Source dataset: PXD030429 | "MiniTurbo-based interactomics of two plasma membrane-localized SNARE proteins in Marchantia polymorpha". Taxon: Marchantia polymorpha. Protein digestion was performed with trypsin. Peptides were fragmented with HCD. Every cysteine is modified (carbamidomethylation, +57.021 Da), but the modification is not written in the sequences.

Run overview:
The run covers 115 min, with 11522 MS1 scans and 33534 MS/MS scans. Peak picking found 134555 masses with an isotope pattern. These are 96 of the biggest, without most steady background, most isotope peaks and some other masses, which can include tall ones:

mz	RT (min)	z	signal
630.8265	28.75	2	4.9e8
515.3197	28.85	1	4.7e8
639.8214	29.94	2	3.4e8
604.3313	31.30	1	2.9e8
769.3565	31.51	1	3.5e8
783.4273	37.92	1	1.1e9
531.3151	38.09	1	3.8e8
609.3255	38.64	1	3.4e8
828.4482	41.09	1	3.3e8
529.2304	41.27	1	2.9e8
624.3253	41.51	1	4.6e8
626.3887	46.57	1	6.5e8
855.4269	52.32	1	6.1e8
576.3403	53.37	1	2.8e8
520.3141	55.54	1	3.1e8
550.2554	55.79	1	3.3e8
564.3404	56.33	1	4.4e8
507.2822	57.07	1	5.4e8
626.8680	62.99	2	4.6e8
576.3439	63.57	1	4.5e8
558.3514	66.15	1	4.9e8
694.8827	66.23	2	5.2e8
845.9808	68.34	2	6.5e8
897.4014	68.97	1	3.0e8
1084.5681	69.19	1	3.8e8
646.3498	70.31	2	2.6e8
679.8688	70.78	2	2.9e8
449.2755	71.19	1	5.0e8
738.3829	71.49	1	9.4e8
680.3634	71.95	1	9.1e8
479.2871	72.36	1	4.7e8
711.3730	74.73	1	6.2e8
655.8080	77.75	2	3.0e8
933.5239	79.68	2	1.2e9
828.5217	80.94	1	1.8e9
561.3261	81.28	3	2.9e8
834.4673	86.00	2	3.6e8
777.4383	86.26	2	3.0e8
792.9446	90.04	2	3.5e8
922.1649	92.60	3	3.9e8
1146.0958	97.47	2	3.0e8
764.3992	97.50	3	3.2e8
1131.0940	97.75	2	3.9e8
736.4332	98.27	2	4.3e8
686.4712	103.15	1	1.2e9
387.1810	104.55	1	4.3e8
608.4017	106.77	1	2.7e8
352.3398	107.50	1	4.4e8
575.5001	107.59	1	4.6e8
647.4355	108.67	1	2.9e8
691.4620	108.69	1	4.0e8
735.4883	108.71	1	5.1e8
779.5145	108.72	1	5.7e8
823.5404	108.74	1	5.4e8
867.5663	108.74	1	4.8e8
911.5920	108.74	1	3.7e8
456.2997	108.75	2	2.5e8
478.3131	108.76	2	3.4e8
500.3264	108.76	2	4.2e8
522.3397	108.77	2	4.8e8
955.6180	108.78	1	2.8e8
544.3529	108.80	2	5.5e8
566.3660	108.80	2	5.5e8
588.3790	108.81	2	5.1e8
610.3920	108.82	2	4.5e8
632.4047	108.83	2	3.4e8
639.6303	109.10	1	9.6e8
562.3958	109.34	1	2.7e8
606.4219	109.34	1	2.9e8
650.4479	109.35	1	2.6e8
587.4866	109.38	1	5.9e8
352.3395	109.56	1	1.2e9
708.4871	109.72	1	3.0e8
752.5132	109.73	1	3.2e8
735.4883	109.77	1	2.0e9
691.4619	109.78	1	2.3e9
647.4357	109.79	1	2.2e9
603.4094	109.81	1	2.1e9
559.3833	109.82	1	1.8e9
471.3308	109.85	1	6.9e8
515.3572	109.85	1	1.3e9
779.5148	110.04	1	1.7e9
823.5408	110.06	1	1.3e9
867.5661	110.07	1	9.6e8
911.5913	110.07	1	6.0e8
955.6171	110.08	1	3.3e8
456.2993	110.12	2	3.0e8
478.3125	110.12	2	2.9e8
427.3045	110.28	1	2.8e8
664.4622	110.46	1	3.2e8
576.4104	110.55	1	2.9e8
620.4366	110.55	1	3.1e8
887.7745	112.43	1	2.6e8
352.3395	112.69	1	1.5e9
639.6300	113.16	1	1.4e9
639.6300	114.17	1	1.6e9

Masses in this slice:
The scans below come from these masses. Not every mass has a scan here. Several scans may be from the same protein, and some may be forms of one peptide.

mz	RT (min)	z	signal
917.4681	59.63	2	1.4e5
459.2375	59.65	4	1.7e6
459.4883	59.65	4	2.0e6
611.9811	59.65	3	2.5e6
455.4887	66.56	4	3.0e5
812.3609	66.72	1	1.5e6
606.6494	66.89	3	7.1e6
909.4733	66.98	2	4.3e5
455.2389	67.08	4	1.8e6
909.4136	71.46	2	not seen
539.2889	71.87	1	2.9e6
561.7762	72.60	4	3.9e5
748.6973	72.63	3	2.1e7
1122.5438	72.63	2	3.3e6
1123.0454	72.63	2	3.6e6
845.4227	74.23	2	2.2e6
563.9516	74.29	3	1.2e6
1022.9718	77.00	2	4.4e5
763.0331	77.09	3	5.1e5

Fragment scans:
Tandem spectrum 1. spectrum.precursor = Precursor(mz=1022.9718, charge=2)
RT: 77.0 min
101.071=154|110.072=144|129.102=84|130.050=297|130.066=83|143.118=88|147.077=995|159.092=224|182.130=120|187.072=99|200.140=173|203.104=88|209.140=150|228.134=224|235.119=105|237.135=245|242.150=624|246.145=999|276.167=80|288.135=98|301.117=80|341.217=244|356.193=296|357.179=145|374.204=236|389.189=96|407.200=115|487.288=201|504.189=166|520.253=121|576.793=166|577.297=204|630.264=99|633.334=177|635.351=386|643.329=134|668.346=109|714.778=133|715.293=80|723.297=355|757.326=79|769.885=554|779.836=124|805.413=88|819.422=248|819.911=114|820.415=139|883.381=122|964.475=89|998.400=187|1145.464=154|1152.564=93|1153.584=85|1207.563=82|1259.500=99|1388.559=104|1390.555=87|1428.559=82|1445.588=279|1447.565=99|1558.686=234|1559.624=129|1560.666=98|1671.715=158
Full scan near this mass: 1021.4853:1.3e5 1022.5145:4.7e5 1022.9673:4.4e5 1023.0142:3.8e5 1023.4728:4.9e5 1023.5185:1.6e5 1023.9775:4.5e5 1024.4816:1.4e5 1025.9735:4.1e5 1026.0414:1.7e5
Peptide: DATEVTHEDFNEGIIQVQ
Confidence: 90%
Labelled peaks: 147.077 y1 | 246.145 y2 | 374.204 y3 | 487.288 y4 | 187.072 b2 | 883.381 b8 | 998.400 b9 | 1145.464 b10 | 630.264 b11^2 | 1388.559 b12 | 1445.588 b13 | 723.297 b13^2 | 779.836 b14^2 | 130.050 y1-NH3 | 228.134 y2-H2O | 356.193 y3-H2O | 357.179 y3-NH3 | 1428.559 b13-NH3 | 714.778 b13-NH3^2 | 242.150 IQ internal | 301.117 NEG internal | 341.217 IQV internal | 101.071 Q immonium | 110.072 H immonium

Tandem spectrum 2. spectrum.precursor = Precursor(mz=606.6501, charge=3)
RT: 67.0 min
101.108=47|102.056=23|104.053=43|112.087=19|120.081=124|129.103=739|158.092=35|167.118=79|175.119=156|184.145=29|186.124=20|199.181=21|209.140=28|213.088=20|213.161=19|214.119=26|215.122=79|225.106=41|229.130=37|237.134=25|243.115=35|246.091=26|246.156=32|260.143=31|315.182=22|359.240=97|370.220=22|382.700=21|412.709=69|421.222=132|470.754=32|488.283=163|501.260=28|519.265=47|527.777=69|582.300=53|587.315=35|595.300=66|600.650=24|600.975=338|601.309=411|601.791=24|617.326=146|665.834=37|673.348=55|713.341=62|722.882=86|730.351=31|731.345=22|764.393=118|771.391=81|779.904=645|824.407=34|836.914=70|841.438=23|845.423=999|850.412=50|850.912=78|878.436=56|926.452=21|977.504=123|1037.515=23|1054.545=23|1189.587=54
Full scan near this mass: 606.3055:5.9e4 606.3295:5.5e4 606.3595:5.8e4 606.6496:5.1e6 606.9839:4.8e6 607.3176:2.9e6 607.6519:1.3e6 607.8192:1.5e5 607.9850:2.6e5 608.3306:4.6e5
Peptide: KMNVRPDVNFEELAR
Confidence: 99%
Labelled peaks: 175.119 y1 | 246.156 y2 | 359.240 y3 | 488.283 y4 | 617.326 y5 | 764.393 y6 | 382.700 y6^2 | 878.436 y7 | 977.504 y8 | 1189.587 y10 | 595.300 y10^2 | 673.348 y11^2 | 722.882 y12^2 | 779.904 y13^2 | 845.423 y14^2 | 260.143 b2 | 315.182 b5^2 | 841.438 b7 | 421.222 b7^2 | 470.754 b8^2 | 1054.545 b9 | 527.777 b9^2 | 601.309 b10^2 | 665.834 b11^2 | 730.351 b12^2 | 158.092 y1-NH3 | 229.130 y2-NH3 | 771.391 y13-NH3^2 | 836.914 y14-NH3^2 | 243.115 b2-NH3 | 824.407 b7-NH3 | 412.709 b7-NH3^2 | 1037.515 b9-NH3 | 519.265 b9-NH3^2 | 101.108 a1 | 600.650 precursor-H2O^3 | 600.975 precursor-NH3^3 | 186.124 NV-CO internal | 213.088 PD internal | 214.119 NV internal | 246.091 MN internal | 370.220 NVR internal | 501.260 MNVR internal | 102.056 E immonium | 104.053 M immonium | 112.087 R-NH3 immonium | 120.081 F immonium

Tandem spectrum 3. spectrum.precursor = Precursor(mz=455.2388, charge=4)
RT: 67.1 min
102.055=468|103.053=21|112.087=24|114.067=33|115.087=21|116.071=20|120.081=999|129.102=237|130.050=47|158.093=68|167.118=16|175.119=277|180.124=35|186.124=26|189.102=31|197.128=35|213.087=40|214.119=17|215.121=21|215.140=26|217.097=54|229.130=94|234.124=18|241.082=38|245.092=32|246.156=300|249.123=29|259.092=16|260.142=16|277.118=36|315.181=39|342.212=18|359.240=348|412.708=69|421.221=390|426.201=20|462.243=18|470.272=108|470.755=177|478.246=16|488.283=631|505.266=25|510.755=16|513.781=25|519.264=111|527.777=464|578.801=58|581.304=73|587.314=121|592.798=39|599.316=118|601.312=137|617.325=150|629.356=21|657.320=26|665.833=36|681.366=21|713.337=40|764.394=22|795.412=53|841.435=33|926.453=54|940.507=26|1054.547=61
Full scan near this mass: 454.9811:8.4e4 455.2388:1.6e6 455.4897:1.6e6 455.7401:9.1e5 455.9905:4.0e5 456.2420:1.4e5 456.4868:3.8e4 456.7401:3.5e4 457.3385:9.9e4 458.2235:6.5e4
The same neutral mass as scan 2, in a different charge state and at about the same time. Recurring here: that scan's b10^2, b11^2, y1, y2, y3, y4, y5 and y6.
Peptide: KMNVRPDVNFEELAR
Confidence: 99%
Labelled peaks: 175.119 y1 | 246.156 y2 | 359.240 y3 | 180.124 y3^2 | 488.283 y4 | 617.325 y5 | 764.394 y6 | 260.142 b2 | 629.356 b5 | 315.181 b5^2 | 841.435 b7 | 421.221 b7^2 | 940.507 b8 | 470.755 b8^2 | 1054.547 b9 | 527.777 b9^2 | 601.312 b10^2 | 665.833 b11^2 | 158.093 y1-NH3 | 229.130 y2-NH3 | 342.212 y3-NH3 | 470.272 y4-H2O | 599.316 y5-H2O | 412.708 b7-NH3^2 | 462.243 b8-NH3^2 | 519.264 b9-NH3^2 | 592.798 b10-NH3^2 | 657.320 b11-NH3^2 | 186.124 NV-CO internal | 213.087 PD internal | 214.119 NV internal | 241.082 EE-H2O internal | 249.123 FE-CO internal | 259.092 EE internal | 277.118 FE internal | 426.201 PDVN internal | 102.055 E immonium | 112.087 R-NH3 immonium | 120.081 F immonium

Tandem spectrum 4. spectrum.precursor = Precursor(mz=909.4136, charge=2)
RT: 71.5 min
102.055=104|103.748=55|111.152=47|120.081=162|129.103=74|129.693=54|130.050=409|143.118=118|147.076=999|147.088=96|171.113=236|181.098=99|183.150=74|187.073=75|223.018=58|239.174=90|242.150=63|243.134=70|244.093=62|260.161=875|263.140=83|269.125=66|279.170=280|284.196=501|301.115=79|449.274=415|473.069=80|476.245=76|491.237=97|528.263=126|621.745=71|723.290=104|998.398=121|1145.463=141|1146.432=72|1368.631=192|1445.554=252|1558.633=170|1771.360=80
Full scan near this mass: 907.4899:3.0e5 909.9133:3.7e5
Compared with scan 1, this peptide measures about 227.12 Da lighter. Recurring here: scan 1's b2, b9, b10, b13^2 and y1.
Peptide: DATEVTHEDFNEGIIQ
Confidence: 90%
Labelled peaks: 147.076 y1 | 260.161 y2 | 187.073 b2 | 998.398 b9 | 1145.463 b10 | 1445.554 b13 | 723.290 b13^2 | 1558.633 b14 | 130.050 y1-NH3 | 242.150 y2-H2O | 243.134 y2-NH3 | 621.745 b11-NH3^2 | 143.118 GI-CO internal | 171.113 GI internal | 244.093 NE internal | 284.196 GII internal | 301.115 NEG internal | 102.055 E immonium | 120.081 F immonium

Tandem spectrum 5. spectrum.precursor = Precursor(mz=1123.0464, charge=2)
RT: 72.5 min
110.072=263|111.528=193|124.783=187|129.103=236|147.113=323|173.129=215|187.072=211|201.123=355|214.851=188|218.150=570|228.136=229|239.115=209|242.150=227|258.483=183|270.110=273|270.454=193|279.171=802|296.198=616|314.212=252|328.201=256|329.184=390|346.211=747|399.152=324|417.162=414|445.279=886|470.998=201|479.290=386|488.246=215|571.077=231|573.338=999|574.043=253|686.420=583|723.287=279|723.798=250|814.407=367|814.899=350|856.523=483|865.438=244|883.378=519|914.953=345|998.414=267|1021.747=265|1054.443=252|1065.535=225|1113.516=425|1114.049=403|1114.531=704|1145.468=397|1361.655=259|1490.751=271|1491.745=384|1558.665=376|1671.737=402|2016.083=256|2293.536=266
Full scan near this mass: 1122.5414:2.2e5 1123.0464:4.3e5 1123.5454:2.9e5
Peptide: DATEVTHEDFNEGIIQVQAK as its M+1 isotope
Confidence: 99%
Labelled peaks: 147.113 y1 | 218.150 y2 | 346.211 y3 | 445.279 y4 | 573.338 y5 | 686.420 y6 | 856.523 y8 | 1490.751 y13 | 814.407 y14^2 | 187.072 b2 | 417.162 b4 | 883.378 b8 | 998.414 b9 | 1145.468 b10 | 723.287 b13^2 | 1558.665 b14 | 1671.737 b15 | 129.103 y1-H2O | 201.123 y2-NH3 | 329.184 y3-NH3 | 270.110 b3-H2O | 399.152 b4-H2O | 1113.516 precursor-H2O^2 | 1114.049 precursor-NH3^2 | 228.136 QV internal | 239.115 TH internal | 242.150 IQ internal | 110.072 H immonium | 1491.745 y13+i

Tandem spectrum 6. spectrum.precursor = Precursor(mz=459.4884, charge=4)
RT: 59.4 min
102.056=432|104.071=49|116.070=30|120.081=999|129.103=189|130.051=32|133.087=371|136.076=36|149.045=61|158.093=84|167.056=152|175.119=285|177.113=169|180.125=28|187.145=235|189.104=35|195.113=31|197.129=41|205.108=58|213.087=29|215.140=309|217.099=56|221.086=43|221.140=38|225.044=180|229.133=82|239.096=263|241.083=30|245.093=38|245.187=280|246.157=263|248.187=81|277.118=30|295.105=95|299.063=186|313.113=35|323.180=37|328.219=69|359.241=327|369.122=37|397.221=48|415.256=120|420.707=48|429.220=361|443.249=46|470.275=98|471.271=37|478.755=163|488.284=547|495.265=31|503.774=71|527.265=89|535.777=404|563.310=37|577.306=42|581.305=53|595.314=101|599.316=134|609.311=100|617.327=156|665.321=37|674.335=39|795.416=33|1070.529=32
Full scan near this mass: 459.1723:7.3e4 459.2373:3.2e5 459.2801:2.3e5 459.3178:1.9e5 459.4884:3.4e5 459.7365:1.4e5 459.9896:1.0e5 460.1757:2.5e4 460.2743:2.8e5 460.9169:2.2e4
Peptide: KM(ox)NVRPDVNFEELAR as its M+1 isotope
Confidence: 99%
Labelled peaks: 175.119 y1 | 246.157 y2 | 359.241 y3 | 180.125 y3^2 | 488.284 y4 | 617.327 y5 | 323.180 b5^2 | 429.220 b7^2 | 478.755 b8^2 | 535.777 b9^2 | 609.311 b10^2 | 158.093 y1-NH3 | 229.133 y2-NH3 | 470.275 y4-H2O | 599.316 y5-H2O | 420.707 b7-NH3^2 | 527.265 b9-NH3^2 | 665.321 b11-NH3^2 | 213.087 PD internal | 277.118 FE internal | 102.056 E immonium | 120.081 F immonium

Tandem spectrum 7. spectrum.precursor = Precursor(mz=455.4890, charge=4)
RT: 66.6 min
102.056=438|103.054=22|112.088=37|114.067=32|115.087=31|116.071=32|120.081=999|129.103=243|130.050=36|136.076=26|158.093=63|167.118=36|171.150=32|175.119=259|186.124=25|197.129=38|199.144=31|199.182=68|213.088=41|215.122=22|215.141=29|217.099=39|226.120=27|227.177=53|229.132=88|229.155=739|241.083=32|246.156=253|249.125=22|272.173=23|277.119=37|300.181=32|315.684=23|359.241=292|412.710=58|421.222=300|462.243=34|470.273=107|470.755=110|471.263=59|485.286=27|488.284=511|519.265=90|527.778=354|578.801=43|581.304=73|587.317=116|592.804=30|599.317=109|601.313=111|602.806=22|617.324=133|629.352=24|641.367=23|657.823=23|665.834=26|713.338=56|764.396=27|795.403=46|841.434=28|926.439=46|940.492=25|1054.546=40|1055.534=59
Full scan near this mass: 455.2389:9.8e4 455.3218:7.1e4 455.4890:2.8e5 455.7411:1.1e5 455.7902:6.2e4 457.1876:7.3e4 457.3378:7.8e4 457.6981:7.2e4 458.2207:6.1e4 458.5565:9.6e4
Peptide: KMNVRPDVNFEELAR as its M+1 isotope
Confidence: 99%
Labelled peaks: 175.119 y1 | 246.156 y2 | 359.241 y3 | 488.284 y4 | 617.324 y5 | 764.396 y6 | 629.352 b5 | 841.434 b7 | 421.222 b7^2 | 470.755 b8^2 | 1054.546 b9 | 527.778 b9^2 | 601.313 b10^2 | 665.834 b11^2 | 158.093 y1-NH3 | 229.132 y2-NH3 | 470.273 y4-H2O | 471.263 y4-NH3 | 599.317 y5-H2O | 412.710 b7-NH3^2 | 462.243 b8-NH3^2 | 519.265 b9-NH3^2 | 592.804 b10-NH3^2 | 213.088 PD internal | 249.125 FE-CO internal | 277.119 FE internal | 102.056 E immonium | 112.088 R-NH3 immonium | 120.081 F immonium

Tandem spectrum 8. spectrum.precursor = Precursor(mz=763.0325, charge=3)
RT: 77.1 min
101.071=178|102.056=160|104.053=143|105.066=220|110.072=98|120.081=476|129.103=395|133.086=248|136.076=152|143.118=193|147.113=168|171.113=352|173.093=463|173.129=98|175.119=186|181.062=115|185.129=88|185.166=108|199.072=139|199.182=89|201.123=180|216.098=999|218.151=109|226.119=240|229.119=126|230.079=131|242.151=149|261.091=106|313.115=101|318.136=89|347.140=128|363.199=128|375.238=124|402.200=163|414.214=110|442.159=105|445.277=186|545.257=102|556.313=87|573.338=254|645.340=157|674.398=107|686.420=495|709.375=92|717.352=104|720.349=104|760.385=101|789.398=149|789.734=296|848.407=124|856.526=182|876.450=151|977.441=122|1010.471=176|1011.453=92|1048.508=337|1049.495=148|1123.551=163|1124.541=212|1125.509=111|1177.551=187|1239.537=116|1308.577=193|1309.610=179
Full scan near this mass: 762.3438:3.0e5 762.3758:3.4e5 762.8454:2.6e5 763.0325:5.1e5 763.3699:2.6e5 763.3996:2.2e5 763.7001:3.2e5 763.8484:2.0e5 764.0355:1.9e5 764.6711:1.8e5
Peptide: (carb)-DATEVTHEDFNEGIIQVQAK
Confidence: 40%
Labelled peaks: 147.113 y1 | 218.151 y2 | 445.277 y4 | 573.338 y5 | 686.420 y6 | 856.526 y8 | 230.079 b2 | 129.103 y1-H2O | 201.123 y2-NH3 | 556.313 y5-NH3 | 313.115 b3-H2O | 442.159 b4-H2O | 101.071 Q immonium | 102.056 E immonium | 110.072 H immonium | 120.081 F immonium

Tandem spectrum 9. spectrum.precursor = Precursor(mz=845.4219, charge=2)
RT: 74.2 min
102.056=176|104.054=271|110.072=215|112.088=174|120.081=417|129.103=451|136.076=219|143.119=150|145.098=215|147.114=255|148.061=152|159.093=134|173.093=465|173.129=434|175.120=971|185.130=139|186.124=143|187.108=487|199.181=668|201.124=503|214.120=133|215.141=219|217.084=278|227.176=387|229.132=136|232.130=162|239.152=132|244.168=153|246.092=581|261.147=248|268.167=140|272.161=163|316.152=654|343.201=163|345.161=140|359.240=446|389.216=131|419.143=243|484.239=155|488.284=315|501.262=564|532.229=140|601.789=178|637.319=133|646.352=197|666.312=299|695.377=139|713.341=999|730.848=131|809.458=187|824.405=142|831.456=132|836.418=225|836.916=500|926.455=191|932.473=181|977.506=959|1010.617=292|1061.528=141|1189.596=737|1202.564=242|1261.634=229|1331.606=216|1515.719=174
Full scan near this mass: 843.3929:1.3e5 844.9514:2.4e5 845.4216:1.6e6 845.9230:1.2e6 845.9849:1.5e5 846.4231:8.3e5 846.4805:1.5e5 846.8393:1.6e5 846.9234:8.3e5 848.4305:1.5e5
Against scan 3, the neutral mass is about 128.10 Da lighter. The peaks in common include scan 3's y1, y3 and y4. Moved by the same mass, divided by the ion's charge: scan 3's b5 to 501.262 (b4 here), b7 to 713.341 (b6 here), b9 to 926.455 (b8 here), b11^2 to 601.789 (b10^2 here).
Peptide: MNVRPDVNFEELAR
Confidence: 99%
Labelled peaks: 175.120 y1 | 359.240 y3 | 488.284 y4 | 977.506 y8 | 1189.596 y10 | 246.092 b2 | 345.161 b3 | 501.262 b4 | 713.341 b6 | 926.455 b8 | 1202.564 b10 | 601.789 b10^2 | 1331.606 b11 | 666.312 b11^2 | 1515.719 b13 | 229.132 y2-NH3 | 484.239 b4-NH3 | 836.418 precursor-H2O^2 | 836.916 precursor-NH3^2 | 185.130 LA internal | 186.124 NV-CO internal | 214.120 NV internal | 102.056 E immonium | 104.054 M immonium | 112.088 R-NH3 immonium | 120.081 F immonium

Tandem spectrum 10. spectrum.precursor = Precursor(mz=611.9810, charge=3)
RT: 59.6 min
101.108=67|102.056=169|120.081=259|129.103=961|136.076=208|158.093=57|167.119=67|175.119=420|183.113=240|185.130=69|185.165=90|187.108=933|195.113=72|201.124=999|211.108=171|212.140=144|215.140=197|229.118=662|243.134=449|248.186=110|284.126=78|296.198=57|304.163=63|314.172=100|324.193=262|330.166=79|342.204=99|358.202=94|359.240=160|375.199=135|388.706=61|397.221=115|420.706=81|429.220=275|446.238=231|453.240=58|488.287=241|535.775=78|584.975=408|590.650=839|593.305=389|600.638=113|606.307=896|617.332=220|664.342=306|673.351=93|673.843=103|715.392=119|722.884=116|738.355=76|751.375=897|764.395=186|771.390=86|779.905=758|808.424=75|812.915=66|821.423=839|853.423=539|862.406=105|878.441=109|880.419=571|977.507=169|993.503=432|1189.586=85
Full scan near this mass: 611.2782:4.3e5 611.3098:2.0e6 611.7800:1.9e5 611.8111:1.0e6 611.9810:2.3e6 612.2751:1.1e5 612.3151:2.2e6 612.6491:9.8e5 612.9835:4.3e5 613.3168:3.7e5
Relative to scan 2, the neutral mass is about 15.99 Da heavier. Recurring here: scan 2's y5, y6, y7, y8, y10, y11^2, y12^2 and y13^2. Moved by the same mass, divided by the ion's charge: scan 2's b7^2 to 429.220, b9^2 to 535.775, b12^2 to 738.355, y14^2 to 853.423.
Peptide: KM(ox)NVRPDVNFEELAR
Confidence: 99%
Labelled peaks: 175.119 y1 | 359.240 y3 | 488.287 y4 | 617.332 y5 | 764.395 y6 | 878.441 y7 | 977.507 y8 | 1189.586 y10 | 673.351 y11^2 | 722.884 y12^2 | 779.905 y13^2 | 853.423 y14^2 | 429.220 b7^2 | 535.775 b9^2 | 738.355 b12^2 | 158.093 y1-NH3 | 664.342 y11-H2O^2 | 771.390 y13-NH3^2 | 821.423 y14-CH4SO^2 | 212.140 b2-CH4SO | 314.172 b5-H2O^2 | 420.706 b7-NH3^2 | 101.108 a1 | 590.650 precursor-CH4SO^3 | 606.307 precursor-NH3^3 | 102.056 E immonium | 120.081 F immonium

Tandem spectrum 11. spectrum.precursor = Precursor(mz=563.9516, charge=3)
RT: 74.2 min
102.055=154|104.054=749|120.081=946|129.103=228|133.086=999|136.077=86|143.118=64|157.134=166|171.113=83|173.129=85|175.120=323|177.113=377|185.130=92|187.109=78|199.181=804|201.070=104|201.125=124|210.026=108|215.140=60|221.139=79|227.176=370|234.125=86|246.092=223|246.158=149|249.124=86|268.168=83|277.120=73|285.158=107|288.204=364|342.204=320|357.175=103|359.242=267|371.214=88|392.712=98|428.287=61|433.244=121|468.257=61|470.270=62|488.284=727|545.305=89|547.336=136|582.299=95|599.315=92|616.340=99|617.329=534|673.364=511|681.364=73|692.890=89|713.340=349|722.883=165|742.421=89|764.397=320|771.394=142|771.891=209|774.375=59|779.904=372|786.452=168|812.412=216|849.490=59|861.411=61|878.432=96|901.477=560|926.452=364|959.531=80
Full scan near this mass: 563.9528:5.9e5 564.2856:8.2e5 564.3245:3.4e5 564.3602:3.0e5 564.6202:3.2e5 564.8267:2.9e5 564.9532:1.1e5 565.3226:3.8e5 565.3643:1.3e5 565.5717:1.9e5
The same neutral mass as scan 9, at another charge and at about the same time. Shared peaks include that scan's b2, b6, b8, y1, y3 and y4.
Peptide: MNVRPDVNFEELAR
Confidence: 99%
Labelled peaks: 175.120 y1 | 246.158 y2 | 359.242 y3 | 488.284 y4 | 617.329 y5 | 764.397 y6 | 878.432 y7 | 722.883 y12^2 | 779.904 y13^2 | 246.092 b2 | 713.340 b6 | 357.175 b6^2 | 812.412 b7 | 926.452 b8 | 470.270 y4-H2O | 599.315 y5-H2O | 861.411 y7-NH3 | 771.394 y13-NH3^2 | 157.134 LA-CO internal | 185.130 LA internal | 249.124 FE-CO internal | 277.120 FE internal | 468.257 VRPD internal | 102.055 E immonium | 104.054 M immonium | 120.081 F immonium | 771.891 y13-NH3^2+i
Likely co-fragmented peptide: IIDLGAAADLR (2+), giving 227.176 b2 | 288.204 y2 | 342.204 b3 | 545.305 y5 | 616.340 y6 | 673.364 y7 | 786.452 y8 | 901.477 y9

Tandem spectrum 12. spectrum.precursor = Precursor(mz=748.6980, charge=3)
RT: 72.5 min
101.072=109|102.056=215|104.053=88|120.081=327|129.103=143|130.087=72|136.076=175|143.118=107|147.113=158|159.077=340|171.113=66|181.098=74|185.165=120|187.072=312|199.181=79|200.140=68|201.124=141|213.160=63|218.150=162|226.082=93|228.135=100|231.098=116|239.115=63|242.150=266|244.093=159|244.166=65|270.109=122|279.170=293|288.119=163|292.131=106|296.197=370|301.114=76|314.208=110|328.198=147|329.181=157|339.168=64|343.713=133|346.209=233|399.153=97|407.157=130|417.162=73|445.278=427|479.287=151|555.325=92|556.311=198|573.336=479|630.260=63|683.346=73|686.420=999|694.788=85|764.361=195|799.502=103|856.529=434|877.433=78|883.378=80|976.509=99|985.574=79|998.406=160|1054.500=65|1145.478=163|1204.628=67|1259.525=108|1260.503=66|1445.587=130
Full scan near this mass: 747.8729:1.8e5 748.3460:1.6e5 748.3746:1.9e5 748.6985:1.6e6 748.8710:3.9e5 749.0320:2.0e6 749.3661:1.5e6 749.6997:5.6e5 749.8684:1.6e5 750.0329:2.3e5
Relative to scan 1, the neutral mass is about 199.14 Da heavier. The peaks in common include that scan's b2, b8, b9, b10, b11^2 and b13. Moved by the same mass: that scan's y2 to 445.278 (y4 here), y3 to 573.336 (y5 here), y4 to 686.420 (y6 here).
Peptide: DATEVTHEDFNEGIIQVQAK
Confidence: 99%
Labelled peaks: 147.113 y1 | 218.150 y2 | 346.209 y3 | 445.278 y4 | 573.336 y5 | 686.420 y6 | 343.713 y6^2 | 799.502 y7 | 856.529 y8 | 985.574 y9 | 187.072 b2 | 288.119 b3 | 417.162 b4 | 883.378 b8 | 998.406 b9 | 1145.478 b10 | 1259.525 b11 | 630.260 b11^2 | 694.788 b12^2 | 1445.587 b13 | 129.103 y1-H2O | 130.087 y1-NH3 | 200.140 y2-H2O | 201.124 y2-NH3 | 328.198 y3-H2O | 329.181 y3-NH3 | 556.311 y5-NH3 | 270.109 b3-H2O | 399.153 b4-H2O | 159.077 a2 | 143.118 GI-CO internal | 171.113 GI internal | 226.082 NE-H2O internal | 228.135 QV internal | 231.098 TE internal | 239.115 TH internal | 242.150 IQ internal | 244.093 NE internal | 301.114 NEG internal | 101.072 Q immonium | 102.056 E immonium | 120.081 F immonium

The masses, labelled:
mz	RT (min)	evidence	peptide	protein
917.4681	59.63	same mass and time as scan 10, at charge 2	KM(ox)NVRPDVNFEELAR	AAA+ ATPase domain-containing protein (A0A176WJA4)
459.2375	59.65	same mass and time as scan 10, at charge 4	KM(ox)NVRPDVNFEELAR	AAA+ ATPase domain-containing protein (A0A176WJA4)
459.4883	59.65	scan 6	KM(ox)NVRPDVNFEELAR as its M+1 isotope	AAA+ ATPase domain-containing protein (A0A176WJA4)
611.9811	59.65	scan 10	KM(ox)NVRPDVNFEELAR	AAA+ ATPase domain-containing protein (A0A176WJA4)
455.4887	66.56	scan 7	KMNVRPDVNFEELAR as its M+1 isotope	AAA+ ATPase domain-containing protein (A0A176WJA4)
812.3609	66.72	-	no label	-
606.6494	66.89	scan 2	KMNVRPDVNFEELAR	AAA+ ATPase domain-containing protein (A0A176WJA4)
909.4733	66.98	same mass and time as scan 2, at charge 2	KMNVRPDVNFEELAR	AAA+ ATPase domain-containing protein (A0A176WJA4)
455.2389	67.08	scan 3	KMNVRPDVNFEELAR	AAA+ ATPase domain-containing protein (A0A176WJA4)
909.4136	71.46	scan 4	DATEVTHEDFNEGIIQ	AAA+ ATPase domain-containing protein (A0A176WJA4)
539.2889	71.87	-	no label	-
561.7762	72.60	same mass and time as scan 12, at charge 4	DATEVTHEDFNEGIIQVQAK	AAA+ ATPase domain-containing protein (A0A176WJA4)
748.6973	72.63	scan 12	DATEVTHEDFNEGIIQVQAK	AAA+ ATPase domain-containing protein (A0A176WJA4)
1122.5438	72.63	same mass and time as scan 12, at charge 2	DATEVTHEDFNEGIIQVQAK	AAA+ ATPase domain-containing protein (A0A176WJA4)
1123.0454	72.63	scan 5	DATEVTHEDFNEGIIQVQAK as its M+1 isotope	AAA+ ATPase domain-containing protein (A0A176WJA4)
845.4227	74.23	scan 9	MNVRPDVNFEELAR	AAA+ ATPase domain-containing protein (A0A176WJA4)
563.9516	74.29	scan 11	MNVRPDVNFEELAR	AAA+ ATPase domain-containing protein (A0A176WJA4)
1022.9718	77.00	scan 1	DATEVTHEDFNEGIIQVQ	AAA+ ATPase domain-containing protein (A0A176WJA4)
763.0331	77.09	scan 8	(carb)-DATEVTHEDFNEGIIQVQAK (only a guess)	AAA+ ATPase domain-containing protein (A0A176WJA4), if the peptide is right

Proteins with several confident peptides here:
- Scans 1, 2, 3, 4, 5, 6, 7, 9, 10, 11 and 12: 5 peptides of AAA+ ATPase domain-containing protein (AXG93_862s1010, A0A176WJA4). These scans cover residues 357-371 and 396-415 of its 424 residues. Scan 8 may belong here too.